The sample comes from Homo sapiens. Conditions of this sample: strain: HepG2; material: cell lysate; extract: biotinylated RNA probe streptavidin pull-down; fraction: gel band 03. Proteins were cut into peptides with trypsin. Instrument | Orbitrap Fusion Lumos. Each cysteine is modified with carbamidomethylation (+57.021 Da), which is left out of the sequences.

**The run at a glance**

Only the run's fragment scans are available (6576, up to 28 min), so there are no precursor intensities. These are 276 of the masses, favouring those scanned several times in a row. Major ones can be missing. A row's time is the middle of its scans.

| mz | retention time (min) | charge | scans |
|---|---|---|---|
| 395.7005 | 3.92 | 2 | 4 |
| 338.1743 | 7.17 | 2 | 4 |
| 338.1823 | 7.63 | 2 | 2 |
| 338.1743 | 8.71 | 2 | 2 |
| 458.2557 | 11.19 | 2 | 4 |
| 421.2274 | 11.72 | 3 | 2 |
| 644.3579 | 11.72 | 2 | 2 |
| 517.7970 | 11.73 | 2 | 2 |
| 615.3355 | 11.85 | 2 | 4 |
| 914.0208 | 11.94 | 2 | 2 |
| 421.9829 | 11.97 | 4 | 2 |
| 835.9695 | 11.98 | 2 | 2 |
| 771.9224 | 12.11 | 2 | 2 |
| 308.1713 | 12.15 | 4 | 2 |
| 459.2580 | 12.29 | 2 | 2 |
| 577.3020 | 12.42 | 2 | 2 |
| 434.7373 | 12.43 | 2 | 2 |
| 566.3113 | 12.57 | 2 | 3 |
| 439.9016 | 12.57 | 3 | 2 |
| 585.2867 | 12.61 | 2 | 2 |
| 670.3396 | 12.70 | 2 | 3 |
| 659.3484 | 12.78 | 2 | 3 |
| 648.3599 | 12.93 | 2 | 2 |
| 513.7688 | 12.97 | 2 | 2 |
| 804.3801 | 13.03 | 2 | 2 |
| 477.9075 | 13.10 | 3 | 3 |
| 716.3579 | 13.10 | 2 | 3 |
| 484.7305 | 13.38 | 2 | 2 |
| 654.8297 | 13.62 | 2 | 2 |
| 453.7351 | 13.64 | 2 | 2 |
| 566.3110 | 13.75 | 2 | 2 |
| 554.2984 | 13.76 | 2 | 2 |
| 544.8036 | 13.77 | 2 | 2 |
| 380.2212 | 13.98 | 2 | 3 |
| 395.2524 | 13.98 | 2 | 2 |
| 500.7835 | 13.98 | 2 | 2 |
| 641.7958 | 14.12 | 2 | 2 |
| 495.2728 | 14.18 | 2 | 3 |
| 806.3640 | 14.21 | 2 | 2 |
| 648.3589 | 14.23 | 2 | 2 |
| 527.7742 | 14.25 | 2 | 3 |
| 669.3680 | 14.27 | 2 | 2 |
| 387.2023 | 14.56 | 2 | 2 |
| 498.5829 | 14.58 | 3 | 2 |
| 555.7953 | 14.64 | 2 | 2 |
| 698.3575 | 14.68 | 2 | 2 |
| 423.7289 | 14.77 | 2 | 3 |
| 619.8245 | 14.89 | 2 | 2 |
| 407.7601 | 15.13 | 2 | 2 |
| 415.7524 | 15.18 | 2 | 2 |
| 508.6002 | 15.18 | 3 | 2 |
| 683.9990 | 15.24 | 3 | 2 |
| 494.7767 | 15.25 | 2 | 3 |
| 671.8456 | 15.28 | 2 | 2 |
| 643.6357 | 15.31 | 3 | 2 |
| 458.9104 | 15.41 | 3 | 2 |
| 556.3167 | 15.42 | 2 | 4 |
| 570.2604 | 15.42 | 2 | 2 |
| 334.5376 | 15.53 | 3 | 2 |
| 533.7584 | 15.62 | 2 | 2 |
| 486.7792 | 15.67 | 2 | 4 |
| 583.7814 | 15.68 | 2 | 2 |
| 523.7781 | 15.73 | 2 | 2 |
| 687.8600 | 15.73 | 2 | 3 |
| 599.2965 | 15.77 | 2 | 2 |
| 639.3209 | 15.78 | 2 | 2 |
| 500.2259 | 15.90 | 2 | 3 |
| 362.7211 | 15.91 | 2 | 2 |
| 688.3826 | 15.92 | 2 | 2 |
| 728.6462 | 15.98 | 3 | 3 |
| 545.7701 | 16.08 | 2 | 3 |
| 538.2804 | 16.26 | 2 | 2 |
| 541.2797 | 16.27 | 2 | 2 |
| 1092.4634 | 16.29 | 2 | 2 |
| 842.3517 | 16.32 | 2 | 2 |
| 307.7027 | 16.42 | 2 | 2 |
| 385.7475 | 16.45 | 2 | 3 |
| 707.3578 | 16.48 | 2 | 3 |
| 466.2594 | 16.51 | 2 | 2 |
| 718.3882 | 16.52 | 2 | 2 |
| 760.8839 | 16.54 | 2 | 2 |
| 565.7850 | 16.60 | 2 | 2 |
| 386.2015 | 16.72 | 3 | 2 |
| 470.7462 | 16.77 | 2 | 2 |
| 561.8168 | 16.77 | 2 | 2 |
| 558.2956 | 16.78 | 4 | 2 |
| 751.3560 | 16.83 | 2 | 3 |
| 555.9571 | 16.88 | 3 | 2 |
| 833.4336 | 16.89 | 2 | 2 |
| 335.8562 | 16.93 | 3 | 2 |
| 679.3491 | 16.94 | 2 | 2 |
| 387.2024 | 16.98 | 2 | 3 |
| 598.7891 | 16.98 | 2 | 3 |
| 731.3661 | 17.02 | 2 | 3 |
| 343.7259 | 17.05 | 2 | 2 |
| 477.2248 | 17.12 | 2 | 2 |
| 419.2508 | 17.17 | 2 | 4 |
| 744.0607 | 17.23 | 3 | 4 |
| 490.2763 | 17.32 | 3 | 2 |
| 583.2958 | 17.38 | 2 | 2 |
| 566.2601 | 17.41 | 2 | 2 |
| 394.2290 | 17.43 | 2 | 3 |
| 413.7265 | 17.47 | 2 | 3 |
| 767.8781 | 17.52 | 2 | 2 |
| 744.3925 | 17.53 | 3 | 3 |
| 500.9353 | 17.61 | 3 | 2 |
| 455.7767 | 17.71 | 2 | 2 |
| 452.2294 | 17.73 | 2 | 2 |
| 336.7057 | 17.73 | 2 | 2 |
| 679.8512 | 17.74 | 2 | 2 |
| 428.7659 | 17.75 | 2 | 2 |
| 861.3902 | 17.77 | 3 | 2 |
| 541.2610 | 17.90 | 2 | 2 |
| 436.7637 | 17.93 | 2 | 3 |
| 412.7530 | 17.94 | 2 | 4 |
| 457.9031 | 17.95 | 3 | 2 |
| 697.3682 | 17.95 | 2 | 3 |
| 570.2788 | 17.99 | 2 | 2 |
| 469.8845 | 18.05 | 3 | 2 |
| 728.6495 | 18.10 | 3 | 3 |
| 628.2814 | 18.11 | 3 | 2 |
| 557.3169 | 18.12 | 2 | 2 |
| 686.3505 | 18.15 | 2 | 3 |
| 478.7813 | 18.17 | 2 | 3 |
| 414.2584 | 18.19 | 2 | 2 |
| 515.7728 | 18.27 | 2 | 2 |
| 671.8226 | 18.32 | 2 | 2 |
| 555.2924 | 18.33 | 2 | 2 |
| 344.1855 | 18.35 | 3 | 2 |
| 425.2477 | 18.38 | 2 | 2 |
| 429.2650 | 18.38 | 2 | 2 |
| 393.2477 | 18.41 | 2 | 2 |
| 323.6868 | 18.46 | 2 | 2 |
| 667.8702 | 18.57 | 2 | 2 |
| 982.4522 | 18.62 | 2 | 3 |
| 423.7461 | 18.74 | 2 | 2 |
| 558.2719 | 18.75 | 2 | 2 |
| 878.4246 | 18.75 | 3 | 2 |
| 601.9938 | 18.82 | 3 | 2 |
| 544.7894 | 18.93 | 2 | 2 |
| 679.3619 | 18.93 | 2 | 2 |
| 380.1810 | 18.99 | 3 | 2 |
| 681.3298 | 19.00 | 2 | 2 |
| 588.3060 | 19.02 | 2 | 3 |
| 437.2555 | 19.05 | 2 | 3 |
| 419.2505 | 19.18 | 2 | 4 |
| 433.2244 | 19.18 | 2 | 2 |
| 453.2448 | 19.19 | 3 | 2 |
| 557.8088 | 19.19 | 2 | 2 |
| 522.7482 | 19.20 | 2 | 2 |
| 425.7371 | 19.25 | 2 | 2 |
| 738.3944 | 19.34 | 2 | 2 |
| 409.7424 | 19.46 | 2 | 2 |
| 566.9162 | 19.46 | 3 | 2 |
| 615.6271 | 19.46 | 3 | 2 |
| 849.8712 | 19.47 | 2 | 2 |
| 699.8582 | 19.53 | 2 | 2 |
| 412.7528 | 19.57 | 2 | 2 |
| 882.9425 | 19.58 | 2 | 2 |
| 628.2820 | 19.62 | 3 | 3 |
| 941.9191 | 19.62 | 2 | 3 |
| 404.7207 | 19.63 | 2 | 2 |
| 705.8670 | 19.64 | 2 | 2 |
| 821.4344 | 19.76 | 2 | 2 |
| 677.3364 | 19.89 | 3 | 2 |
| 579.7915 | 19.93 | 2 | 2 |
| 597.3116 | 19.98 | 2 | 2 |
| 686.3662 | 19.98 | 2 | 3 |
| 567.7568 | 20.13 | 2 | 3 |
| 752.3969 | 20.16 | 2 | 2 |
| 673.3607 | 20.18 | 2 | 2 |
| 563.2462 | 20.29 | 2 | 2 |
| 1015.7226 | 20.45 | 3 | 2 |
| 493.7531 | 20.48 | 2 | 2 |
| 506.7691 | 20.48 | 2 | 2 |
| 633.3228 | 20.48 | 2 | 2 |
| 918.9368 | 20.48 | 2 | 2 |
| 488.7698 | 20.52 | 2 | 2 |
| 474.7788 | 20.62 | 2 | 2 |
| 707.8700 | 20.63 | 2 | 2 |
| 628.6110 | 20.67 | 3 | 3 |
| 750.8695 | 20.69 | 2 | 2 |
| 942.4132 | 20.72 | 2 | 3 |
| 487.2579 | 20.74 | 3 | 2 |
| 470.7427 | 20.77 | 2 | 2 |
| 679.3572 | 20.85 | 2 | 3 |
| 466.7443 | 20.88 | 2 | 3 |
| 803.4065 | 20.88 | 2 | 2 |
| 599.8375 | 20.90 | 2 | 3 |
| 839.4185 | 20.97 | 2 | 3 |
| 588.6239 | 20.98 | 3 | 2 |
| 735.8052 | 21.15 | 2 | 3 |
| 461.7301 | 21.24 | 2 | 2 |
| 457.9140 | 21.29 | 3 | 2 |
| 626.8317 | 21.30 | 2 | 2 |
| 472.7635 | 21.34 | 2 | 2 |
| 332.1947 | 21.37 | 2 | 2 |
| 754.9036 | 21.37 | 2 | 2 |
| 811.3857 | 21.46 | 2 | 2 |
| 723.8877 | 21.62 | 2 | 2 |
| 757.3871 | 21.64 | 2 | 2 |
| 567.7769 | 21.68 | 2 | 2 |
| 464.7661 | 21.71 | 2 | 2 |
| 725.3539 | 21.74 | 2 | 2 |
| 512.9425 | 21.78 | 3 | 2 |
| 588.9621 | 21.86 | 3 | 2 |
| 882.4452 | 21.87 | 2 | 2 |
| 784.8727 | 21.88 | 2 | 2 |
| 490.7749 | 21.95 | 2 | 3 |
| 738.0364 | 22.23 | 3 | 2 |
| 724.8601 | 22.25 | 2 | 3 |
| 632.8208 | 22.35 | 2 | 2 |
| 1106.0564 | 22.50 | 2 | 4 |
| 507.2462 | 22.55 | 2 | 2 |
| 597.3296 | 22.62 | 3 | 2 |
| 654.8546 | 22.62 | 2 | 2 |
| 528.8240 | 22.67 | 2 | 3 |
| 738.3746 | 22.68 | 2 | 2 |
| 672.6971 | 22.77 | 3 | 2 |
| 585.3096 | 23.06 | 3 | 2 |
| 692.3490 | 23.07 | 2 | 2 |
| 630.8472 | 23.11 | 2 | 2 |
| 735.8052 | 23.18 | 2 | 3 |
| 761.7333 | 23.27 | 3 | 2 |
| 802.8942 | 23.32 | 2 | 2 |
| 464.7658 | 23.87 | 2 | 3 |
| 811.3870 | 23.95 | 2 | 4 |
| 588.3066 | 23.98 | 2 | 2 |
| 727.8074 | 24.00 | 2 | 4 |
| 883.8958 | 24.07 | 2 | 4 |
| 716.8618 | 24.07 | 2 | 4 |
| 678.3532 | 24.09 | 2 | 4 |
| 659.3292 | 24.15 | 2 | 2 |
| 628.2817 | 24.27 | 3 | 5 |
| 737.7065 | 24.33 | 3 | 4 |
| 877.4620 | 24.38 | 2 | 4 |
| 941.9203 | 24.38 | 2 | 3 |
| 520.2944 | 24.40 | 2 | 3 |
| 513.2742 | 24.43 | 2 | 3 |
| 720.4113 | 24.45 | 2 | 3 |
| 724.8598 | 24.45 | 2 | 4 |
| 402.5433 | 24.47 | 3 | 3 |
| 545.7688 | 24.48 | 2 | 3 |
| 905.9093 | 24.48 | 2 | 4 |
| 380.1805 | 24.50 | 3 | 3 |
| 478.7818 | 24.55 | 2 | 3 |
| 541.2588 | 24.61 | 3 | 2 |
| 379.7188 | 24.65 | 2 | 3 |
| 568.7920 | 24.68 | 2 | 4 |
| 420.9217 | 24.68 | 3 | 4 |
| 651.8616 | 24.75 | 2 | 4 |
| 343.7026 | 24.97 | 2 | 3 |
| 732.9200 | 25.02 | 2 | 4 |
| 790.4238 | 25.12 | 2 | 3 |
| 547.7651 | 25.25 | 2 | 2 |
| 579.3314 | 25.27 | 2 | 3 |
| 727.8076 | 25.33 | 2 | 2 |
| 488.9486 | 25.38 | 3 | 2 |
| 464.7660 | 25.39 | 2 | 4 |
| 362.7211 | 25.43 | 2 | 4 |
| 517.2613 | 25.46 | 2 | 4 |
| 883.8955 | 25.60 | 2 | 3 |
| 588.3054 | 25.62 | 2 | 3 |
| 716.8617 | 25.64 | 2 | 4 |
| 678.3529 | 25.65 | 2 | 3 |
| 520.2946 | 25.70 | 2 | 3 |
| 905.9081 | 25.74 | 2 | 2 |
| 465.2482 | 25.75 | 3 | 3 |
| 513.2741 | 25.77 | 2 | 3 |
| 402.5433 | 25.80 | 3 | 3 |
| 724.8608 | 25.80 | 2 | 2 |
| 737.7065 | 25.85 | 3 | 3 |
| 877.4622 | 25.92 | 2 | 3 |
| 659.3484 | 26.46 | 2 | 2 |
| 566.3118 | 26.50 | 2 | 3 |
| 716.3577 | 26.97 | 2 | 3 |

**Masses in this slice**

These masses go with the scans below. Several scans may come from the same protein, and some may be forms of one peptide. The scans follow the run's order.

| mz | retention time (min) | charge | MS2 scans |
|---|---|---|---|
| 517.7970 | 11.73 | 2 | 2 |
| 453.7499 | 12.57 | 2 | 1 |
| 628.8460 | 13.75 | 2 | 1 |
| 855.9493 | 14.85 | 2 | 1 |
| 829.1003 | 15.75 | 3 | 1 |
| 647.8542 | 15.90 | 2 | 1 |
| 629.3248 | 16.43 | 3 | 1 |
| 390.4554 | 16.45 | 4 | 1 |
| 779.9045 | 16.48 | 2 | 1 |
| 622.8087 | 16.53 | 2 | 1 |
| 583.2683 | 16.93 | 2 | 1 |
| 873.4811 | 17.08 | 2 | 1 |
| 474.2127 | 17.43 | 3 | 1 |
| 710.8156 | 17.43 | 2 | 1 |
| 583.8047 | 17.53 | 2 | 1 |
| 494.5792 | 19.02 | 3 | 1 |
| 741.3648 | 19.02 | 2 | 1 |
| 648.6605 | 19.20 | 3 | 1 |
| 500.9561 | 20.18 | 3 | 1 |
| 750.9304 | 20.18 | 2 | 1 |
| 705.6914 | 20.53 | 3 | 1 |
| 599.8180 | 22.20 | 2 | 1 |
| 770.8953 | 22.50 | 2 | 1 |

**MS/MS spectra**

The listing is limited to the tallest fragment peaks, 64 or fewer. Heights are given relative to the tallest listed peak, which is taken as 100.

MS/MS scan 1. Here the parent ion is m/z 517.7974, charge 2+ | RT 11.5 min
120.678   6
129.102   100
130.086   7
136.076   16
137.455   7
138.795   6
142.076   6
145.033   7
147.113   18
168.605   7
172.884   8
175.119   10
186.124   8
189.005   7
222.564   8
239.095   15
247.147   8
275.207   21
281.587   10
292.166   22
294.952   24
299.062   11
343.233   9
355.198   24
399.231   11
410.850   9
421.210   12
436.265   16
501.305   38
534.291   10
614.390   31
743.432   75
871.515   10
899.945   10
Suggested sequence: YKELPEKK - 99%
From: Nucleolar transcription factor 1 (UBTF, P17480)
Labelled peaks:
120.678   6 <none>
129.102   100 <y1-H2O+>
130.086   7 <y1-NH3+>
136.076   16 <immonium Y>
137.455   7 <none>
138.795   6 <none>
142.076   6 <none>
145.033   7 <none>
147.113   18 <y1+>
168.605   7 <none>
172.884   8 <none>
175.119   10 <none>
186.124   8 <none>
189.005   7 <none>
222.564   8 <none>
239.095   15 <none>
247.147   8 <none>
275.207   21 <y2+>
281.587   10 <none>
292.166   22 <b2+>
294.952   24 <none>
299.062   11 <none>
343.233   9 <none>
355.198   24 <int. PEK>
399.231   11 <none>
410.850   9 <none>
421.210   12 <b3+>
436.265   16 <y7++>
501.305   38 <y4+>
534.291   10 <b4+>
614.390   31 <y5+>
743.432   75 <y6+>
871.515   10 <y7+>
899.945   10 <none>

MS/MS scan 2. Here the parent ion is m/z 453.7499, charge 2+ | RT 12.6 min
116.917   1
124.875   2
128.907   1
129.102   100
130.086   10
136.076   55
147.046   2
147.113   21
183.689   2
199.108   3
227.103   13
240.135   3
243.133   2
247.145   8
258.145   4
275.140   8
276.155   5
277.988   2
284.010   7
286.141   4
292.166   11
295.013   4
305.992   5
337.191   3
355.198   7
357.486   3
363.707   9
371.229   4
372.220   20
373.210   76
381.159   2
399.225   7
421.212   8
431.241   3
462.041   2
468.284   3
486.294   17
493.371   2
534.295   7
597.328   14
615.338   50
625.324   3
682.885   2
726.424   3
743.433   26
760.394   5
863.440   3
Compared with scan 1, the neutral mass is about 128.10 Da lighter. Shared peaks include that scan's b2+, b3+, b4+ and y1+. Shifted by that mass, divided by the ion's charge: that scan's y4+ to 373.210 (y3+ here), y5+ to 486.294 (y4+ here), y6+ to 615.338 (y5+ here), y7+ to 743.433 (y6+ here), y7++ to 372.220 (y6++ here).
Suggested sequence: YKELPEK - 99%
From: Nucleolar transcription factor 1 (UBTF, P17480)
Labelled peaks:
116.917   1 <none>
124.875   2 <none>
128.907   1 <none>
129.102   100 <y1-H2O+>
130.086   10 <y1-NH3+>
136.076   55 <immonium Y>
147.046   2 <none>
147.113   21 <y1+>
183.689   2 <none>
199.108   3 <int. PE-CO>
227.103   13 <int. PE>
240.135   3 <none>
243.133   2 <int. EL>
247.145   8 <none>
258.145   4 <y2-H2O+>
275.140   8 <b2-NH3+>
276.155   5 <y2+>
277.988   2 <none>
284.010   7 <none>
286.141   4 <none>
292.166   11 <b2+>
295.013   4 <none>
305.992   5 <none>
337.191   3 <none>
355.198   7 <y3-H2O+>
357.486   3 <none>
363.707   9 <y6-NH3++>
371.229   4 <int. KEL>
372.220   20 <y6++>
373.210   76 <y3+>
381.159   2 <none>
399.225   7 <none>
421.212   8 <b3+>
431.241   3 <none>
462.041   2 <none>
468.284   3 <y4-H2O+>
486.294   17 <y4+>
493.371   2 <none>
534.295   7 <b4+>
597.328   14 <y5-H2O+>
615.338   50 <y5+>
625.324   3 <none>
682.885   2 <none>
726.424   3 <none>
743.433   26 <y6+>
760.394   5 <b6+>
863.440   3 <none>

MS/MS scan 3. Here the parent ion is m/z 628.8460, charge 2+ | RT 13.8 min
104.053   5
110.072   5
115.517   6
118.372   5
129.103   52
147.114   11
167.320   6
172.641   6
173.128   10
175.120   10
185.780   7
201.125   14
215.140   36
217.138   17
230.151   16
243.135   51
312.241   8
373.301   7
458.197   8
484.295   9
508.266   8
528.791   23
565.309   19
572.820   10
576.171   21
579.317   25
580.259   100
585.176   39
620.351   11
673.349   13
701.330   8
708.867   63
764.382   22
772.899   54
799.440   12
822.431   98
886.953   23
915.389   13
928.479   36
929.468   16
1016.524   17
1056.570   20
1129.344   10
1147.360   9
Suggested sequence: VTKEDSLLSHK - 99%
From: Band 4.1-like protein 5 (EPB41L5, Q9HCM4)
Labelled peaks:
104.053   5 <none>
110.072   5 <immonium H>
115.517   6 <none>
118.372   5 <none>
129.103   52 <y1-H2O+>
147.114   11 <y1+>
167.320   6 <none>
172.641   6 <none>
173.128   10 <a2+>
175.120   10 <none>
185.780   7 <none>
201.125   14 <b2+>
215.140   36 <none>
217.138   17 <none>
230.151   16 <none>
243.135   51 <none>
312.241   8 <none>
373.301   7 <none>
458.197   8 <none>
484.295   9 <y4+>
508.266   8 <none>
528.791   23 <y9++>
565.309   19 <none>
572.820   10 <none>
576.171   21 <none>
579.317   25 <y10++>
580.259   100 <none>
585.176   39 <none>
620.351   11 <none>
673.349   13 <none>
701.330   8 <none>
708.867   63 <none>
764.382   22 <none>
772.899   54 <none>
799.440   12 <y7+>
822.431   98 <none>
886.953   23 <none>
915.389   13 <none>
928.479   36 <y8+>
929.468   16 <none>
1016.524   17 <none>
1056.570   20 <y9+>
1129.344   10 <none>
1147.360   9 <none>

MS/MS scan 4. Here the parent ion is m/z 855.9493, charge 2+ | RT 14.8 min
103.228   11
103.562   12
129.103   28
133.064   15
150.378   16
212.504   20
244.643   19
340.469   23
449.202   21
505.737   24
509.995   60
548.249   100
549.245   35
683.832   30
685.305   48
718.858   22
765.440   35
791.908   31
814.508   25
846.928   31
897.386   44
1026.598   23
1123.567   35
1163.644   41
Suggested sequence: FREDHPDLIQNAKK - 90%
From: Nucleolar transcription factor 1 (UBTF, P17480)
Labelled peaks:
103.228   11 <none>
103.562   12 <none>
129.103   28 <y1-H2O+>
133.064   15 <none>
150.378   16 <none>
212.504   20 <none>
244.643   19 <none>
340.469   23 <none>
449.202   21 <b7++>
505.737   24 <b8++>
509.995   60 <none>
548.249   100 <b4+>
549.245   35 <none>
683.832   30 <none>
685.305   48 <b5+>
718.858   22 <b12++>
765.440   35 <none>
791.908   31 <none>
814.508   25 <y7+>
846.928   31 <prec-H2O++>
897.386   44 <b7+>
1026.598   23 <y9+>
1123.567   35 <b9+>
1163.644   41 <y10+>

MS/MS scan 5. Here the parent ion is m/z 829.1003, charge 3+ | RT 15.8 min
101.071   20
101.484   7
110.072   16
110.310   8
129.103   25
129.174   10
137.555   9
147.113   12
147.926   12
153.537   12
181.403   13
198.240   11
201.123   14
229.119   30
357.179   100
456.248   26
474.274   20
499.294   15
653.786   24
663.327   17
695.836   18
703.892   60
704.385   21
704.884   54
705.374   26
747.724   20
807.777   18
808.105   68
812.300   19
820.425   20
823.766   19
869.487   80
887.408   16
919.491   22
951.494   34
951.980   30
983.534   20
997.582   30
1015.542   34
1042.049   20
Suggested sequence: VEQVKFDATSM[+15.9949]HVKPQVAAQQK - 90%
From: Villin-1 (VIL1, P09327)
Labelled peaks:
101.071   20 <immonium Q>
101.484   7 <none>
110.072   16 <immonium H>
110.310   8 <none>
129.103   25 <y1-H2O+>
129.174   10 <none>
137.555   9 <none>
147.113   12 <y1+>
147.926   12 <none>
153.537   12 <none>
181.403   13 <none>
198.240   11 <none>
201.123   14 <a2+>
229.119   30 <b2+>
357.179   100 <b3+>
456.248   26 <b4+>
474.274   20 <y4+>
499.294   15 <y9++>
653.786   24 <none>
663.327   17 <none>
695.836   18 <none>
703.892   60 <none>
704.385   21 <none>
704.884   54 <none>
705.374   26 <none>
747.724   20 <none>
807.777   18 <prec-CH4SO+++>
808.105   68 <none>
812.300   19 <none>
820.425   20 <y15++>
823.766   19 <none>
869.487   80 <y8+>
887.408   16 <none>
919.491   22 <y17-CH4SO++>
951.494   34 <y17++>
951.980   30 <none>
983.534   20 <y18-CH4SO++>
997.582   30 <y9+>
1015.542   34 <y18++>
1042.049   20 <b19++>

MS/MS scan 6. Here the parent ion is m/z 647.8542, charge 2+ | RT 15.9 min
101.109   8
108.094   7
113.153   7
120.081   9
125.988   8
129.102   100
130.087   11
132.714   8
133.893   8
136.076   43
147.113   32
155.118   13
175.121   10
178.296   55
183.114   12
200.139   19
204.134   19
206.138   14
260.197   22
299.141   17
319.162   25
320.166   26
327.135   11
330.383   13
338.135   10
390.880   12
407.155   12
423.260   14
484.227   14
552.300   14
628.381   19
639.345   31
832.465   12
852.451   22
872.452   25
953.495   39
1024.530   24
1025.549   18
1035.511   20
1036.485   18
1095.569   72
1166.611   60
Suggested sequence: KAAATTAQEYLK - 99%
From: Villin-1 (VIL1, P09327)
Labelled peaks:
101.109   8 <a1+>
108.094   7 <none>
113.153   7 <none>
120.081   9 <none>
125.988   8 <none>
129.102   100 <y1-H2O+>
130.087   11 <y1-NH3+>
132.714   8 <none>
133.893   8 <none>
136.076   43 <immonium Y>
147.113   32 <y1+>
155.118   13 <none>
175.121   10 <none>
178.296   55 <none>
183.114   12 <b2-NH3+>
200.139   19 <b2+>
204.134   19 <none>
206.138   14 <none>
260.197   22 <y2+>
299.141   17 <none>
319.162   25 <none>
320.166   26 <none>
327.135   11 <none>
330.383   13 <none>
338.135   10 <none>
390.880   12 <none>
407.155   12 <none>
423.260   14 <y3+>
484.227   14 <none>
552.300   14 <y4+>
628.381   19 <none>
639.345   31 <prec-NH3++>
832.465   12 <none>
852.451   22 <y7+>
872.452   25 <b9+>
953.495   39 <y8+>
1024.530   24 <y9+>
1025.549   18 <none>
1035.511   20 <b10+>
1036.485   18 <none>
1095.569   72 <y10+>
1166.611   60 <y11+>

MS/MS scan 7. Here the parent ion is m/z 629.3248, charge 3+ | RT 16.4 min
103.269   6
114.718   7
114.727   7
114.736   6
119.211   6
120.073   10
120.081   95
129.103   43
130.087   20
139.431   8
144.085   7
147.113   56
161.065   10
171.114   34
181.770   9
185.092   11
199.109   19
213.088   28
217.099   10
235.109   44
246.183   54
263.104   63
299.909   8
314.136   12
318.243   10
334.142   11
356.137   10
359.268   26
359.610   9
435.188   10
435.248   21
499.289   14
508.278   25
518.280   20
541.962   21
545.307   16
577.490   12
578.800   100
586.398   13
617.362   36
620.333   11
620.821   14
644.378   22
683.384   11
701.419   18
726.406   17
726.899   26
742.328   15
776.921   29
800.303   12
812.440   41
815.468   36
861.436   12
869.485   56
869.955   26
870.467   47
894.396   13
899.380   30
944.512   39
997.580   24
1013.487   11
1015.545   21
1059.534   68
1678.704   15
Compared with scan 5, the neutral mass is about 599.33 Da lighter. The peaks in common include scan 5's y1+, y8+ and y9+.
Suggested sequence: FDATSMHVKPQVAAQQK - 99%
From: Villin-1 (VIL1, P09327)
Labelled peaks:
103.269   6 <none>
114.718   7 <none>
114.727   7 <none>
114.736   6 <none>
119.211   6 <none>
120.073   10 <none>
120.081   95 <immonium F>
129.103   43 <y1-H2O+>
130.087   20 <y1-NH3+>
139.431   8 <none>
144.085   7 <none>
147.113   56 <y1+>
161.065   10 <none>
171.114   34 <none>
181.770   9 <none>
185.092   11 <none>
199.109   19 <none>
213.088   28 <none>
217.099   10 <none>
235.109   44 <a2+>
246.183   54 <none>
263.104   63 <b2+>
299.909   8 <none>
314.136   12 <none>
318.243   10 <none>
334.142   11 <b3+>
356.137   10 <none>
359.268   26 <none>
359.610   9 <none>
435.188   10 <b4+>
435.248   21 <y8++>
499.289   14 <none>
508.278   25 <none>
518.280   20 <y14+++>
541.962   21 <y15+++>
545.307   16 <y5+>
577.490   12 <none>
578.800   100 <none>
586.398   13 <none>
617.362   36 <y11++>
620.333   11 <none>
620.821   14 <none>
644.378   22 <y6+>
683.384   11 <none>
701.419   18 <none>
726.406   17 <none>
726.899   26 <none>
742.328   15 <none>
776.921   29 <y14++>
800.303   12 <none>
812.440   41 <y15++>
815.468   36 <none>
861.436   12 <b16-H2O++>
869.485   56 <y8+>
869.955   26 <y16++>
870.467   47 <none>
894.396   13 <none>
899.380   30 <none>
944.512   39 <none>
997.580   24 <y9+>
1013.487   11 <none>
1015.545   21 <none>
1059.534   68 <none>
1678.704   15 <none>

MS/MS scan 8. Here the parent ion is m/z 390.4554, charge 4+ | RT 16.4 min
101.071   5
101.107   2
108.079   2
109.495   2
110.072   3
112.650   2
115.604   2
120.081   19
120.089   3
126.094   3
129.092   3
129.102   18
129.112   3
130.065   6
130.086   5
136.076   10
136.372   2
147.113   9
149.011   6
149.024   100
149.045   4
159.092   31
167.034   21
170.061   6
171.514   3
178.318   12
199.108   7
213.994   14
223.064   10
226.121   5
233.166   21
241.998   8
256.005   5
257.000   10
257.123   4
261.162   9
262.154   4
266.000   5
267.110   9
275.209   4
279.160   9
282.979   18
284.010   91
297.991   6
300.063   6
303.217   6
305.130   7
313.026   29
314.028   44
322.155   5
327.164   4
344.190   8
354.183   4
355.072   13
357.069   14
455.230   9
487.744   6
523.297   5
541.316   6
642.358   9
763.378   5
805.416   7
Suggested sequence: TPQQLWYTHEKK - 99%
From: Nucleolar transcription factor 1 (UBTF, P17480)
Labelled peaks:
101.071   5 <immonium Q>
101.107   2 <immonium K>
108.079   2 <none>
109.495   2 <none>
110.072   3 <immonium H>
112.650   2 <none>
115.604   2 <none>
120.081   19 <none>
120.089   3 <none>
126.094   3 <none>
129.092   3 <none>
129.102   18 <y1-H2O+>
129.112   3 <none>
130.065   6 <none>
130.086   5 <y1-NH3+>
136.076   10 <immonium Y>
136.372   2 <none>
147.113   9 <y1+>
149.011   6 <none>
149.024   100 <none>
149.045   4 <none>
159.092   31 <immonium W>
167.034   21 <none>
170.061   6 <none>
171.514   3 <none>
178.318   12 <none>
199.108   7 <b2+>
213.994   14 <none>
223.064   10 <none>
226.121   5 <none>
233.166   21 <none>
241.998   8 <none>
256.005   5 <none>
257.000   10 <none>
257.123   4 <none>
261.162   9 <none>
262.154   4 <y4-H2O++>
266.000   5 <none>
267.110   9 <none>
275.209   4 <y2+>
279.160   9 <none>
282.979   18 <none>
284.010   91 <none>
297.991   6 <none>
300.063   6 <none>
303.217   6 <none>
305.130   7 <none>
313.026   29 <none>
314.028   44 <none>
322.155   5 <none>
327.164   4 <b3+>
344.190   8 <none>
354.183   4 <none>
355.072   13 <none>
357.069   14 <none>
455.230   9 <b4+>
487.744   6 <y7-NH3++>
523.297   5 <y4-H2O+>
541.316   6 <y4+>
642.358   9 <y5+>
763.378   5 <none>
805.416   7 <y6+>

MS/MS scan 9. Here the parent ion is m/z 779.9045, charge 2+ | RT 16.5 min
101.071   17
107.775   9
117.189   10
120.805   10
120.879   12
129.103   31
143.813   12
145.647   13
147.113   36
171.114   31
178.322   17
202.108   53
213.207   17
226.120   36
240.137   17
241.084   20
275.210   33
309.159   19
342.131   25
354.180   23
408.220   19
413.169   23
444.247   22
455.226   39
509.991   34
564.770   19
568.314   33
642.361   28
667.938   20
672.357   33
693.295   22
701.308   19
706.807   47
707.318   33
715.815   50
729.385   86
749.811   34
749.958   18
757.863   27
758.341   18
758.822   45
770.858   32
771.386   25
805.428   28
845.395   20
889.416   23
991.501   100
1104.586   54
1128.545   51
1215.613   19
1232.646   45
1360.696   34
The same neutral mass as scan 8, at another charge and at about the same time. Recurring here: scan 8's b4+, y1+, y2+, y5+ and y6+.
Suggested sequence: TPQQLWYTHEKK - 99%
From: Nucleolar transcription factor 1 (UBTF, P17480)
Labelled peaks:
101.071   17 <immonium Q>
107.775   9 <none>
117.189   10 <none>
120.805   10 <none>
120.879   12 <none>
129.103   31 <y1-H2O+>
143.813   12 <none>
145.647   13 <none>
147.113   36 <y1+>
171.114   31 <a2+>
178.322   17 <none>
202.108   53 <none>
213.207   17 <none>
226.120   36 <none>
240.137   17 <none>
241.084   20 <none>
275.210   33 <y2+>
309.159   19 <b3-H2O+>
342.131   25 <none>
354.180   23 <int. PQQ>
408.220   19 <none>
413.169   23 <none>
444.247   22 <none>
455.226   39 <b4+>
509.991   34 <none>
564.770   19 <none>
568.314   33 <b5+>
642.361   28 <y5+>
667.938   20 <none>
672.357   33 <none>
693.295   22 <none>
701.308   19 <none>
706.807   47 <none>
707.318   33 <none>
715.815   50 <none>
729.385   86 <y11++>
749.811   34 <none>
749.958   18 <none>
757.863   27 <none>
758.341   18 <none>
758.822   45 <none>
770.858   32 <none>
771.386   25 <prec-NH3++>
805.428   28 <y6+>
845.395   20 <none>
889.416   23 <none>
991.501   100 <y7+>
1104.586   54 <y8+>
1128.545   51 <none>
1215.613   19 <y9-NH3+>
1232.646   45 <y9+>
1360.696   34 <y10+>

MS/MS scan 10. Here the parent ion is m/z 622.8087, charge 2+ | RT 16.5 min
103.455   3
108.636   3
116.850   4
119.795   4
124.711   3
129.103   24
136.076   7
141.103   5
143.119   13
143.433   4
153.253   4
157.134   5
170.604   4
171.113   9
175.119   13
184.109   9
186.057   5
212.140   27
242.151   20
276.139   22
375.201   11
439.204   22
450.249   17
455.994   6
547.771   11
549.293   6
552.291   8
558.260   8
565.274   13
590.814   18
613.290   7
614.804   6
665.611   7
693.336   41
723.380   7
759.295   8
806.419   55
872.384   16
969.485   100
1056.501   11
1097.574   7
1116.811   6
Suggested sequence: M[+15.9949]KYIQDFQR - 99%
From: Nucleolar transcription factor 1 (UBTF, P17480)
Labelled peaks:
103.455   3 <none>
108.636   3 <none>
116.850   4 <none>
119.795   4 <none>
124.711   3 <none>
129.103   24 <none>
136.076   7 <immonium Y>
141.103   5 <none>
143.119   13 <none>
143.433   4 <none>
153.253   4 <none>
157.134   5 <none>
170.604   4 <none>
171.113   9 <none>
175.119   13 <y1+>
184.109   9 <none>
186.057   5 <none>
212.140   27 <b2-CH4SO+>
242.151   20 <int. IQ>
276.139   22 <b2+>
375.201   11 <none>
439.204   22 <b3+>
450.249   17 <y3+>
455.994   6 <none>
547.771   11 <none>
549.293   6 <y8++>
552.291   8 <b4+>
558.260   8 <none>
565.274   13 <y4+>
590.814   18 <prec-CH4SO++>
613.290   7 <none>
614.804   6 <none>
665.611   7 <none>
693.336   41 <y5+>
723.380   7 <none>
759.295   8 <none>
806.419   55 <y6+>
872.384   16 <none>
969.485   100 <y7+>
1056.501   11 <none>
1097.574   7 <y8+>
1116.811   6 <none>

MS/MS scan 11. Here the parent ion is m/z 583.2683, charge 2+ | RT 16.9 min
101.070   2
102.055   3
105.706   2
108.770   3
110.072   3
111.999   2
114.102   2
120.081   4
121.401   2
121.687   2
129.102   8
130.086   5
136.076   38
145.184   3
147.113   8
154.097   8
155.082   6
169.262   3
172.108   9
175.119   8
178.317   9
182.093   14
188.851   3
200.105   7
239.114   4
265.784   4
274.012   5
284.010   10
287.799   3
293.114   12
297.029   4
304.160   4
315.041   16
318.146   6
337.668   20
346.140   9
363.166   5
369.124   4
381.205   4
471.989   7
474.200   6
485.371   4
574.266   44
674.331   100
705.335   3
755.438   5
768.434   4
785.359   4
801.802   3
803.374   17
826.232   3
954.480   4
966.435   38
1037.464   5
Suggested sequence: QAYEPCLER - 99%
From: Unconventional myosin-Ib (MYO1B, O43795)
Labelled peaks:
101.070   2 <a1+>
102.055   3 <immonium E>
105.706   2 <none>
108.770   3 <none>
110.072   3 <none>
111.999   2 <none>
114.102   2 <none>
120.081   4 <none>
121.401   2 <none>
121.687   2 <none>
129.102   8 <none>
130.086   5 <none>
136.076   38 <immonium Y>
145.184   3 <none>
147.113   8 <none>
154.097   8 <none>
155.082   6 <none>
169.262   3 <none>
172.108   9 <a2+>
175.119   8 <y1+>
178.317   9 <none>
182.093   14 <b2-H2O+>
188.851   3 <none>
200.105   7 <b2+>
239.114   4 <none>
265.784   4 <none>
274.012   5 <none>
284.010   10 <none>
287.799   3 <none>
293.114   12 <int. YE>
297.029   4 <none>
304.160   4 <y2+>
315.041   16 <none>
318.146   6 <none>
337.668   20 <y5++>
346.140   9 <b3-NH3+>
363.166   5 <b3+>
369.124   4 <none>
381.205   4 <none>
471.989   7 <none>
474.200   6 <b4-H2O+>
485.371   4 <none>
574.266   44 <prec-H2O++>
674.331   100 <y5+>
705.335   3 <none>
755.438   5 <none>
768.434   4 <none>
785.359   4 <y6-H2O+>
801.802   3 <none>
803.374   17 <y6+>
826.232   3 <none>
954.480   4 <none>
966.435   38 <y7+>
1037.464   5 <y8+>

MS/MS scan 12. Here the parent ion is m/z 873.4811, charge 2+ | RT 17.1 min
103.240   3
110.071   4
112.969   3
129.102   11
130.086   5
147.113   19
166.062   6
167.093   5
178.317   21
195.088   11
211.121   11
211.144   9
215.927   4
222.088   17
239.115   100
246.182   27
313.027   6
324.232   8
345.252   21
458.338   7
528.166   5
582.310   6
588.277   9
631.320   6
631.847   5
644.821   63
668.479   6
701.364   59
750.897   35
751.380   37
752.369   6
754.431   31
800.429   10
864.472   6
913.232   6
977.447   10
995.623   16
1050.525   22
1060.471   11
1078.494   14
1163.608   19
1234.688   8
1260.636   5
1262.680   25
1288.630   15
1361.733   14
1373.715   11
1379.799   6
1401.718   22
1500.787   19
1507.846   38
Suggested sequence: THPSGRDPETPIIVVK - 99%
From: Villin-1 (VIL1, P09327)
Labelled peaks:
103.240   3 <none>
110.071   4 <immonium H>
112.969   3 <none>
129.102   11 <y1-H2O+>
130.086   5 <y1-NH3+>
147.113   19 <y1+>
166.062   6 <none>
167.093   5 <none>
178.317   21 <none>
195.088   11 <none>
211.121   11 <a2+>
211.144   9 <int. PI>
215.927   4 <none>
222.088   17 <none>
239.115   100 <b2+>
246.182   27 <y2+>
313.027   6 <none>
324.232   8 <int. PII>
345.252   21 <y3+>
458.338   7 <y4+>
528.166   5 <none>
582.310   6 <none>
588.277   9 <b11++>
631.320   6 <none>
631.847   5 <none>
644.821   63 <b12++>
668.479   6 <y6+>
701.364   59 <b13++>
750.897   35 <b14++>
751.380   37 <none>
752.369   6 <none>
754.431   31 <y14++>
800.429   10 <b15++>
864.472   6 <prec-H2O++>
913.232   6 <none>
977.447   10 <b9+>
995.623   16 <y9+>
1050.525   22 <none>
1060.471   11 <none>
1078.494   14 <b10+>
1163.608   19 <none>
1234.688   8 <none>
1260.636   5 <a12+>
1262.680   25 <none>
1288.630   15 <b12+>
1361.733   14 <none>
1373.715   11 <a13+>
1379.799   6 <none>
1401.718   22 <b13+>
1500.787   19 <b14+>
1507.846   38 <y14+>

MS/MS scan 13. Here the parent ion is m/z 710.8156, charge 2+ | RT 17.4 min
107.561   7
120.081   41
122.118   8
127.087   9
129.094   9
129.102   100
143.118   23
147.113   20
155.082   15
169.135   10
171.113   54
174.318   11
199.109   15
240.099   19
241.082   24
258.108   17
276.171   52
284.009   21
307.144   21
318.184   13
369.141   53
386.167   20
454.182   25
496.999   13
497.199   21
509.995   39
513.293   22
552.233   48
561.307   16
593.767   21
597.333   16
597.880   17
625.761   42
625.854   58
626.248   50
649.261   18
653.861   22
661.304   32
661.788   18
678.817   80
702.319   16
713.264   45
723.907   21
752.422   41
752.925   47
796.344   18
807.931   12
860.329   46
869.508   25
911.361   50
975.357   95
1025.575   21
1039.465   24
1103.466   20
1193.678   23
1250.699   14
Suggested sequence: VAFKDFSGDM[+15.9949]CK - 99%
From: Nucleolar transcription factor 1 (UBTF, P17480)
Labelled peaks:
107.561   7 <none>
120.081   41 <immonium F>
122.118   8 <none>
127.087   9 <none>
129.094   9 <none>
129.102   100 <y1-H2O+>
143.118   23 <a2+>
147.113   20 <y1+>
155.082   15 <none>
169.135   10 <none>
171.113   54 <b2+>
174.318   11 <none>
199.109   15 <none>
240.099   19 <none>
241.082   24 <none>
258.108   17 <none>
276.171   52 <none>
284.009   21 <none>
307.144   21 <y2+>
318.184   13 <b3+>
369.141   53 <none>
386.167   20 <none>
454.182   25 <y3+>
496.999   13 <none>
497.199   21 <none>
509.995   39 <none>
513.293   22 <none>
552.233   48 <y9++>
561.307   16 <b5+>
593.767   21 <y10-CH4SO++>
597.333   16 <none>
597.880   17 <none>
625.761   42 <y10++>
625.854   58 <none>
626.248   50 <none>
649.261   18 <y6-CH4SO+>
653.861   22 <none>
661.304   32 <none>
661.788   18 <none>
678.817   80 <prec-CH4SO++>
702.319   16 <none>
713.264   45 <y6+>
723.907   21 <none>
752.422   41 <none>
752.925   47 <none>
796.344   18 <none>
807.931   12 <none>
860.329   46 <y7+>
869.508   25 <none>
911.361   50 <y8-CH4SO+>
975.357   95 <y8+>
1025.575   21 <none>
1039.465   24 <none>
1103.466   20 <y9+>
1193.678   23 <none>
1250.699   14 <none>

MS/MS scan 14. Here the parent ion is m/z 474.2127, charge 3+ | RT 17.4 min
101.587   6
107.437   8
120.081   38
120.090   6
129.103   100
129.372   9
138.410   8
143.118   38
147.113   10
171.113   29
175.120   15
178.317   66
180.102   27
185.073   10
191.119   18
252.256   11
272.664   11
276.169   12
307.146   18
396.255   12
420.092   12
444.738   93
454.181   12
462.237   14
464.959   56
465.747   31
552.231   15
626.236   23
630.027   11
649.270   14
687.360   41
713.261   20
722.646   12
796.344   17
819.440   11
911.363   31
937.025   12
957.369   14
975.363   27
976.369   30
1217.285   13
Same neutral mass as scan 13, in a different charge state and at about the same time. Recurring here: scan 13's b2+, y1+, y2+, y3+, y6+, y8+ and y9++.
Suggested sequence: VAFKDFSGDM[+15.9949]CK - 99%
From: Nucleolar transcription factor 1 (UBTF, P17480)
Labelled peaks:
101.587   6 <none>
107.437   8 <none>
120.081   38 <immonium F>
120.090   6 <none>
129.103   100 <y1-H2O+>
129.372   9 <none>
138.410   8 <none>
143.118   38 <a2+>
147.113   10 <y1+>
171.113   29 <b2+>
175.120   15 <none>
178.317   66 <none>
180.102   27 <none>
185.073   10 <none>
191.119   18 <none>
252.256   11 <none>
272.664   11 <none>
276.169   12 <none>
307.146   18 <y2+>
396.255   12 <none>
420.092   12 <none>
444.738   93 <none>
454.181   12 <y3+>
462.237   14 <int. AFKD>
464.959   56 <none>
465.747   31 <none>
552.231   15 <y9++>
626.236   23 <y5+>
630.027   11 <none>
649.270   14 <none>
687.360   41 <none>
713.261   20 <y6+>
722.646   12 <none>
796.344   17 <none>
819.440   11 <none>
911.363   31 <y8-CH4SO+>
937.025   12 <none>
957.369   14 <none>
975.363   27 <y8+>
976.369   30 <y8+ isotope>
1217.285   13 <none>

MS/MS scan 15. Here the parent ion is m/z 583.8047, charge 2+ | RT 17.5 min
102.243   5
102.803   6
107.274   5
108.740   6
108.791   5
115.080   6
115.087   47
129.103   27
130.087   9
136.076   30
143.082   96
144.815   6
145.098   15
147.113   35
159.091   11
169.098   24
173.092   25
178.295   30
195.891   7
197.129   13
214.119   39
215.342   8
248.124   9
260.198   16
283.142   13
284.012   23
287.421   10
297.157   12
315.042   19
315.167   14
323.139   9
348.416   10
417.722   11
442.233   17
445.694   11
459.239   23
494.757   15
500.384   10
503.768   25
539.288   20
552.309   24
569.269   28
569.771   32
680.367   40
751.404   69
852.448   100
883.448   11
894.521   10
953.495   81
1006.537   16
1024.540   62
Against scan 6, the neutral mass is about 128.10 Da lighter. Recurring here: scan 6's y1+, y2+, y4+, y7+, y8+ and y9+.
Suggested sequence: AAATTAQEYLK - 99%
From: Villin-1 (VIL1, P09327)
Labelled peaks:
102.243   5 <none>
102.803   6 <none>
107.274   5 <none>
108.740   6 <none>
108.791   5 <none>
115.080   6 <none>
115.087   47 <a2+>
129.103   27 <y1-H2O+>
130.087   9 <y1-NH3+>
136.076   30 <immonium Y>
143.082   96 <b2+>
144.815   6 <none>
145.098   15 <int. AT-CO>
147.113   35 <y1+>
159.091   11 <none>
169.098   24 <none>
173.092   25 <int. AT>
178.295   30 <none>
195.891   7 <none>
197.129   13 <none>
214.119   39 <b3+>
215.342   8 <none>
248.124   9 <none>
260.198   16 <y2+>
283.142   13 <none>
284.012   23 <none>
287.421   10 <none>
297.157   12 <b4-H2O+>
315.042   19 <none>
315.167   14 <b4+>
323.139   9 <none>
348.416   10 <none>
417.722   11 <y7-H2O++>
442.233   17 <none>
445.694   11 <none>
459.239   23 <none>
494.757   15 <none>
500.384   10 <none>
503.768   25 <y9-H2O++>
539.288   20 <y10-H2O++>
552.309   24 <y4+>
569.269   28 <none>
569.771   32 <none>
680.367   40 <y5+>
751.404   69 <y6+>
852.448   100 <y7+>
883.448   11 <none>
894.521   10 <none>
953.495   81 <y8+>
1006.537   16 <none>
1024.540   62 <y9+>

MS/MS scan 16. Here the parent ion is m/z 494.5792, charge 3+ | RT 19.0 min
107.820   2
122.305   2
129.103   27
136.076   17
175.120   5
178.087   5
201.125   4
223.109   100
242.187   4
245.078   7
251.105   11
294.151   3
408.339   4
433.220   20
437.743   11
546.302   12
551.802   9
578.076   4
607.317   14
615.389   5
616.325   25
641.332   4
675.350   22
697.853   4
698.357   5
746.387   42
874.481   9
Suggested sequence: SYEDLKAELGNSR - 99%
From: Villin-1 (VIL1, P09327)
Labelled peaks:
107.820   2 <none>
122.305   2 <none>
129.103   27 <none>
136.076   17 <immonium Y>
175.120   5 <y1+>
178.087   5 <none>
201.125   4 <none>
223.109   100 <a2+>
242.187   4 <int. LK>
245.078   7 <int. ED>
251.105   11 <b2+>
294.151   3 <none>
408.339   4 <none>
433.220   20 <y4+>
437.743   11 <y8++>
546.302   12 <y5+>
551.802   9 <y10++>
578.076   4 <none>
607.317   14 <y11-H2O++>
615.389   5 <none>
616.325   25 <y11++>
641.332   4 <none>
675.350   22 <y6+>
697.853   4 <y12++>
698.357   5 <y12++ isotope>
746.387   42 <y7+>
874.481   9 <y8+>

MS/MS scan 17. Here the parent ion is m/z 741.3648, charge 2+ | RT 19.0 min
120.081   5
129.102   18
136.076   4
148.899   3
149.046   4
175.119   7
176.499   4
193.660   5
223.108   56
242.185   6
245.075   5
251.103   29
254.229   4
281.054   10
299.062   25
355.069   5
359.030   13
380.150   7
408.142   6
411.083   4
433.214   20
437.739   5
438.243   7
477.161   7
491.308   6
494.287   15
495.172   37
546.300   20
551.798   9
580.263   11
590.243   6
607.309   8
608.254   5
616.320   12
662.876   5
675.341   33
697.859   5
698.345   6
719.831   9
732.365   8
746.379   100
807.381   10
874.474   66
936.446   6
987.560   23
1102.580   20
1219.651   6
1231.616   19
Same neutral mass as scan 16, at another charge and at about the same time. The peaks in common include scan 16's y5+, y6+, y7+, y8+, y8++, y10++, y11++ and y12++.
Suggested sequence: SYEDLKAELGNSR - 99%
From: Villin-1 (VIL1, P09327)
Labelled peaks:
120.081   5 <none>
129.102   18 <none>
136.076   4 <immonium Y>
148.899   3 <none>
149.046   4 <none>
175.119   7 <y1+>
176.499   4 <none>
193.660   5 <none>
223.108   56 <a2+>
242.185   6 <int. LK>
245.075   5 <int. ED>
251.103   29 <b2+>
254.229   4 <none>
281.054   10 <none>
299.062   25 <none>
355.069   5 <none>
359.030   13 <none>
380.150   7 <b3+>
408.142   6 <int. YED>
411.083   4 <none>
433.214   20 <y4+>
437.739   5 <y8++>
438.243   7 <none>
477.161   7 <b4-H2O+>
491.308   6 <none>
494.287   15 <y9++>
495.172   37 <b4+>
546.300   20 <y5+>
551.798   9 <y10++>
580.263   11 <a5+>
590.243   6 <b5-H2O+>
607.309   8 <y11-H2O++>
608.254   5 <b5+>
616.320   12 <y11++>
662.876   5 <none>
675.341   33 <y6+>
697.859   5 <y12++>
698.345   6 <none>
719.831   9 <none>
732.365   8 <prec-H2O++>
746.379   100 <y7+>
807.381   10 <b7+>
874.474   66 <y8+>
936.446   6 <b8+>
987.560   23 <y9+>
1102.580   20 <y10+>
1219.651   6 <none>
1231.616   19 <y11+>

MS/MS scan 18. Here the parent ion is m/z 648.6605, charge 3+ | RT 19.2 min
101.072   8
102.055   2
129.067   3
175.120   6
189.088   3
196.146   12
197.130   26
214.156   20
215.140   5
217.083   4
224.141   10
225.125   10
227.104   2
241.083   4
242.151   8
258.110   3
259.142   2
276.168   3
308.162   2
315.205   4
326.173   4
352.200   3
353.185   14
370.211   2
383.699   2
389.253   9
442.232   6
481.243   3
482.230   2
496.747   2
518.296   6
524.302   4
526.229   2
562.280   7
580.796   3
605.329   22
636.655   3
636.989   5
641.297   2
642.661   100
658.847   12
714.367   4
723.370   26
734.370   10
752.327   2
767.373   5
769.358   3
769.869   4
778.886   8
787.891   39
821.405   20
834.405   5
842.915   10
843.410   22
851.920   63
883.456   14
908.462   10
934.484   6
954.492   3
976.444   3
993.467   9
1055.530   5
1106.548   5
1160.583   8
Suggested sequence: QLQEERPELSESELTR - 99%
From: Nucleolar transcription factor 1 (UBTF, P17480)
Labelled peaks:
101.072   8 <a1+>
102.055   2 <immonium E>
129.067   3 <none>
175.120   6 <y1+>
189.088   3 <int. SE-CO>
196.146   12 <none>
197.130   26 <int. LT-H2O>
214.156   20 <a2+>
215.140   5 <int. LT>
217.083   4 <int. SE>
224.141   10 <b2-H2O+>
225.125   10 <b2-NH3+>
227.104   2 <int. PE>
241.083   4 <none>
242.151   8 <b2+>
258.110   3 <int. QE>
259.142   2 <y2-NH3+>
276.168   3 <y2+>
308.162   2 <none>
315.205   4 <none>
326.173   4 <none>
352.200   3 <b3-H2O+>
353.185   14 <b3-NH3+>
370.211   2 <b3+>
383.699   2 <b6-H2O++>
389.253   9 <y3+>
442.232   6 <none>
481.243   3 <b4-H2O+>
482.230   2 <b4-NH3+>
496.747   2 <b8-H2O++>
518.296   6 <y4+>
524.302   4 <none>
526.229   2 <none>
562.280   7 <none>
580.796   3 <y10++>
605.329   22 <y5+>
636.655   3 <none>
636.989   5 <none>
641.297   2 <none>
642.661   100 <prec-H2O+++>
658.847   12 <y11++>
714.367   4 <y12-H2O++>
723.370   26 <y12++>
734.370   10 <y6+>
752.327   2 <none>
767.373   5 <b6-NH3+>
769.358   3 <b13-H2O++>
769.869   4 <none>
778.886   8 <y13-H2O++>
787.891   39 <y13++>
821.405   20 <y7+>
834.405   5 <none>
842.915   10 <y14-H2O++>
843.410   22 <y14-NH3++>
851.920   63 <y14++>
883.456   14 <none>
908.462   10 <y15++>
934.484   6 <y8+>
954.492   3 <none>
976.444   3 <none>
993.467   9 <b8-NH3+>
1055.530   5 <none>
1106.548   5 <b9-NH3+>
1160.583   8 <y10+>

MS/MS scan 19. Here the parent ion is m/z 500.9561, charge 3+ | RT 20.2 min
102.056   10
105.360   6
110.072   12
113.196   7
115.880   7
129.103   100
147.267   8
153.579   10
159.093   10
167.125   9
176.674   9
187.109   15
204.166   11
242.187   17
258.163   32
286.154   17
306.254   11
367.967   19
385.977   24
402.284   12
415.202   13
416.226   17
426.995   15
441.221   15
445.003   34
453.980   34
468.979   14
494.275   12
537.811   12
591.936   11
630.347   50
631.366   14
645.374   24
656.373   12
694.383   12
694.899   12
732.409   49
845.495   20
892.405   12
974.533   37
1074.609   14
Suggested sequence: LKWVEISNEVRK - 99%
From: Nucleolar transcription factor 1 (UBTF, P17480)
Labelled peaks:
102.056   10 <immonium E>
105.360   6 <none>
110.072   12 <none>
113.196   7 <none>
115.880   7 <none>
129.103   100 <y1-H2O+>
147.267   8 <none>
153.579   10 <none>
159.093   10 <immonium W>
167.125   9 <none>
176.674   9 <none>
187.109   15 <none>
204.166   11 <none>
242.187   17 <b2+>
258.163   32 <none>
286.154   17 <none>
306.254   11 <none>
367.967   19 <none>
385.977   24 <none>
402.284   12 <y3+>
415.202   13 <int. WVE>
416.226   17 <none>
426.995   15 <none>
441.221   15 <none>
445.003   34 <none>
453.980   34 <none>
468.979   14 <none>
494.275   12 <none>
537.811   12 <none>
591.936   11 <none>
630.347   50 <y10++>
631.366   14 <none>
645.374   24 <y5+>
656.373   12 <b5+>
694.383   12 <y11++>
694.899   12 <none>
732.409   49 <y6+>
845.495   20 <y7+>
892.405   12 <none>
974.533   37 <y8+>
1074.609   14 <none>

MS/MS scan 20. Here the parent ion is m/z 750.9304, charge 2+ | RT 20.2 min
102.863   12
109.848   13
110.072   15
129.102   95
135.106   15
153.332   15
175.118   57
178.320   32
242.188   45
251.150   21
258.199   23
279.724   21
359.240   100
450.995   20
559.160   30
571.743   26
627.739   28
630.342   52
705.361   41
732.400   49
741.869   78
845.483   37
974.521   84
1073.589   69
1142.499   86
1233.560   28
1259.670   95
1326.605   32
The same neutral mass as scan 19, in a different charge state and at about the same time. Recurring here: scan 19's b2+, y6+, y7+, y8+ and y10++.
Suggested sequence: LKWVEISNEVRK - 90%
From: Nucleolar transcription factor 1 (UBTF, P17480)
Labelled peaks:
102.863   12 <none>
109.848   13 <none>
110.072   15 <none>
129.102   95 <y1-H2O+>
135.106   15 <none>
153.332   15 <none>
175.118   57 <none>
178.320   32 <none>
242.188   45 <b2+>
251.150   21 <none>
258.199   23 <none>
279.724   21 <none>
359.240   100 <none>
450.995   20 <none>
559.160   30 <none>
571.743   26 <none>
627.739   28 <none>
630.342   52 <y10++>
705.361   41 <none>
732.400   49 <y6+>
741.869   78 <none>
845.483   37 <y7+>
974.521   84 <y8+>
1073.589   69 <y9+>
1142.499   86 <none>
1233.560   28 <none>
1259.670   95 <y10+>
1326.605   32 <none>

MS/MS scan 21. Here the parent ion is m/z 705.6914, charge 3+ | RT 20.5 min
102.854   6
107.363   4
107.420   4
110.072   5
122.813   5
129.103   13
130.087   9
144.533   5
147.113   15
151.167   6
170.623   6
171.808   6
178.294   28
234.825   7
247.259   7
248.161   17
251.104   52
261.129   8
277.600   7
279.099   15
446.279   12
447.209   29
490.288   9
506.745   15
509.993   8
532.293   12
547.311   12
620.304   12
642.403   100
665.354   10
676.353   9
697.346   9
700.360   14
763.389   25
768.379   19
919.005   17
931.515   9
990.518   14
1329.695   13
Suggested sequence: DYIQ[+0.9840]KHPELNISEEGITK - 95%
From: Nucleolar transcription factor 1 (UBTF, P17480)
Labelled peaks:
102.854   6 <none>
107.363   4 <none>
107.420   4 <none>
110.072   5 <immonium H>
122.813   5 <none>
129.103   13 <y1-H2O+>
130.087   9 <y1-NH3+>
144.533   5 <none>
147.113   15 <y1+>
151.167   6 <none>
170.623   6 <none>
171.808   6 <none>
178.294   28 <none>
234.825   7 <none>
247.259   7 <none>
248.161   17 <y2+>
251.104   52 <a2+>
261.129   8 <none>
277.600   7 <none>
279.099   15 <b2+>
446.279   12 <none>
447.209   29 <none>
490.288   9 <none>
506.745   15 <b8++>
509.993   8 <none>
532.293   12 <none>
547.311   12 <y5+>
620.304   12 <b10++>
642.403   100 <none>
665.354   10 <y12++>
676.353   9 <y6+>
697.346   9 <none>
700.360   14 <none>
763.389   25 <y7+>
768.379   19 <b6-H2O+>
919.005   17 <y16++>
931.515   9 <none>
990.518   14 <y9+>
1329.695   13 <y12+>

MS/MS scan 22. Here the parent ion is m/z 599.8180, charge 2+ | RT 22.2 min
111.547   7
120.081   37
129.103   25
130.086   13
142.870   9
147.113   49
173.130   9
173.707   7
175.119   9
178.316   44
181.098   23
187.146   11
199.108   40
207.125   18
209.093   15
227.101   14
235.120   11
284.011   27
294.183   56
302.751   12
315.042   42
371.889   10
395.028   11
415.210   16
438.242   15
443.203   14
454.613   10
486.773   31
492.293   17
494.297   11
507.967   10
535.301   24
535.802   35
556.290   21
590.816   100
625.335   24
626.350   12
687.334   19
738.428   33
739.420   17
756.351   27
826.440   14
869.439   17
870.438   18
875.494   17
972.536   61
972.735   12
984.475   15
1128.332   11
Suggested sequence: EPPHLMSIFK - 99%
From: Villin-1 (VIL1, P09327)
Labelled peaks:
111.547   7 <none>
120.081   37 <immonium F>
129.103   25 <y1-H2O+>
130.086   13 <y1-NH3+>
142.870   9 <none>
147.113   49 <y1+>
173.130   9 <none>
173.707   7 <none>
175.119   9 <none>
178.316   44 <none>
181.098   23 <none>
187.146   11 <none>
199.108   40 <a2+>
207.125   18 <int. PH-CO>
209.093   15 <b2-H2O+>
227.101   14 <b2+>
235.120   11 <int. PH>
284.011   27 <none>
294.183   56 <y2+>
302.751   12 <none>
315.042   42 <none>
371.889   10 <none>
395.028   11 <none>
415.210   16 <none>
438.242   15 <y7++>
443.203   14 <b4-H2O+>
454.613   10 <none>
486.773   31 <y8++>
492.293   17 <none>
494.297   11 <y4+>
507.967   10 <none>
535.301   24 <y9++>
535.802   35 <none>
556.290   21 <b5-H2O+>
590.816   100 <prec-H2O++>
625.335   24 <y5+>
626.350   12 <none>
687.334   19 <b6-H2O+>
738.428   33 <y6+>
739.420   17 <none>
756.351   27 <none>
826.440   14 <none>
869.439   17 <none>
870.438   18 <none>
875.494   17 <y7+>
972.536   61 <y8+>
972.735   12 <none>
984.475   15 <none>
1128.332   11 <none>

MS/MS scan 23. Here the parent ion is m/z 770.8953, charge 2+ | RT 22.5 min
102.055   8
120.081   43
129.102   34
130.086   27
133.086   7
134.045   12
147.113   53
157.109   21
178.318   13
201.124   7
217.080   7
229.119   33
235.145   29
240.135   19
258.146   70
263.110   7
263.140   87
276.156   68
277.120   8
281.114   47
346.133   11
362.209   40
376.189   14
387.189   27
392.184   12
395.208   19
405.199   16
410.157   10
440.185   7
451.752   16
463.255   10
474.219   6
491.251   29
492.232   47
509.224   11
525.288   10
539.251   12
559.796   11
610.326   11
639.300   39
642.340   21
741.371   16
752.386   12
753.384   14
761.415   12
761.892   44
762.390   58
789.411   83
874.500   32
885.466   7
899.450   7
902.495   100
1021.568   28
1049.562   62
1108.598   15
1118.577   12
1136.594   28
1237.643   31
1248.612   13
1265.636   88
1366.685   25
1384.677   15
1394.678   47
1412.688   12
Suggested sequence: RPVSAMFIFSEEK - 99%
From: Nucleolar transcription factor 1 (UBTF, P17480)
Labelled peaks:
102.055   8 <immonium E>
120.081   43 <immonium F>
129.102   34 <y1-H2O+>
130.086   27 <y1-NH3+>
133.086   7 <none>
134.045   12 <none>
147.113   53 <y1+>
157.109   21 <none>
178.318   13 <none>
201.124   7 <none>
217.080   7 <none>
229.119   33 <none>
235.145   29 <none>
240.135   19 <none>
258.146   70 <y2-H2O+>
263.110   7 <none>
263.140   87 <none>
276.156   68 <y2+>
277.120   8 <none>
281.114   47 <none>
346.133   11 <none>
362.209   40 <none>
376.189   14 <none>
387.189   27 <y3-H2O+>
392.184   12 <none>
395.208   19 <b7++>
405.199   16 <y3+>
410.157   10 <none>
440.185   7 <none>
451.752   16 <b8++>
463.255   10 <none>
474.219   6 <y4-H2O+>
491.251   29 <none>
492.232   47 <y4+>
509.224   11 <none>
525.288   10 <b9++>
539.251   12 <none>
559.796   11 <b10-H2O++>
610.326   11 <none>
639.300   39 <y5+>
642.340   21 <b6+>
741.371   16 <none>
752.386   12 <y6+>
753.384   14 <none>
761.415   12 <a7+>
761.892   44 <prec-H2O++>
762.390   58 <prec-NH3++>
789.411   83 <b7+>
874.500   32 <a8+>
885.466   7 <b8-NH3+>
899.450   7 <y7+>
902.495   100 <b8+>
1021.568   28 <a9+>
1049.562   62 <b9+>
1108.598   15 <a10+>
1118.577   12 <b10-H2O+>
1136.594   28 <b10+>
1237.643   31 <a11+>
1248.612   13 <b11-NH3+>
1265.636   88 <b11+>
1366.685   25 <y12-H2O+>
1384.677   15 <y12+>
1394.678   47 <b12+>
1412.688   12 <none>

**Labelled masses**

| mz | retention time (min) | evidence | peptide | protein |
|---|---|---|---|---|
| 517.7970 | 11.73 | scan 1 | YKELPEKK | UBTF |
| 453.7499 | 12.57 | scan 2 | YKELPEK | UBTF |
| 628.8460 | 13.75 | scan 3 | VTKEDSLLSHK | EPB41L5 |
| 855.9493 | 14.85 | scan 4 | FREDHPDLIQNAKK | UBTF |
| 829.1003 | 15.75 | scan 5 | VEQVKFDATSM[+15.9949]HVKPQVAAQQK | VIL1 |
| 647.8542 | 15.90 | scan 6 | KAAATTAQEYLK | VIL1 |
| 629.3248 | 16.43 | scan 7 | FDATSMHVKPQVAAQQK | VIL1 |
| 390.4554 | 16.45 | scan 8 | TPQQLWYTHEKK | UBTF |
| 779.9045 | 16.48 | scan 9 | TPQQLWYTHEKK | UBTF |
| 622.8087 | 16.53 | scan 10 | M[+15.9949]KYIQDFQR | UBTF |
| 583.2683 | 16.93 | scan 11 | QAYEPCLER | MYO1B |
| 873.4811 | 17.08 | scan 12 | THPSGRDPETPIIVVK | VIL1 |
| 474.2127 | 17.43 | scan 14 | VAFKDFSGDM[+15.9949]CK | UBTF |
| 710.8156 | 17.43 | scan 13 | VAFKDFSGDM[+15.9949]CK | UBTF |
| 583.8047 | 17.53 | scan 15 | AAATTAQEYLK | VIL1 |
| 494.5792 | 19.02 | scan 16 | SYEDLKAELGNSR | VIL1 |
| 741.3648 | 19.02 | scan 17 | SYEDLKAELGNSR | VIL1 |
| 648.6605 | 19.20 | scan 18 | QLQEERPELSESELTR | UBTF |
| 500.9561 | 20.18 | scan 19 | LKWVEISNEVRK | UBTF |
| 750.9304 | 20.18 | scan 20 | LKWVEISNEVRK | UBTF |
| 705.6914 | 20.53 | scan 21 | DYIQ[+0.9840]KHPELNISEEGITK | UBTF |
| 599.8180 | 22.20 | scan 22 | EPPHLMSIFK | VIL1 |
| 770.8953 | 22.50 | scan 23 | RPVSAMFIFSEEK | UBTF |

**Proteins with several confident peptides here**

- Scans 1, 2, 4, 8, 9, 10, 13, 14, 18, 19, 20, 21 and 23: 10 peptides of Nucleolar transcription factor 1 (UBTF, P17480). These scans cover residues 58-81, 150-157, 159-167, 179-192, 201-212, 262-279, 409-421 and 424-439 of its 764 residues.
- Scans 5, 6, 7, 12, 15, 16, 17 and 22: 7 peptides of Villin-1 (VIL1, P09327). These scans cover residues 370-391, 484-493, 672-699 and 724-736 of its 827 residues.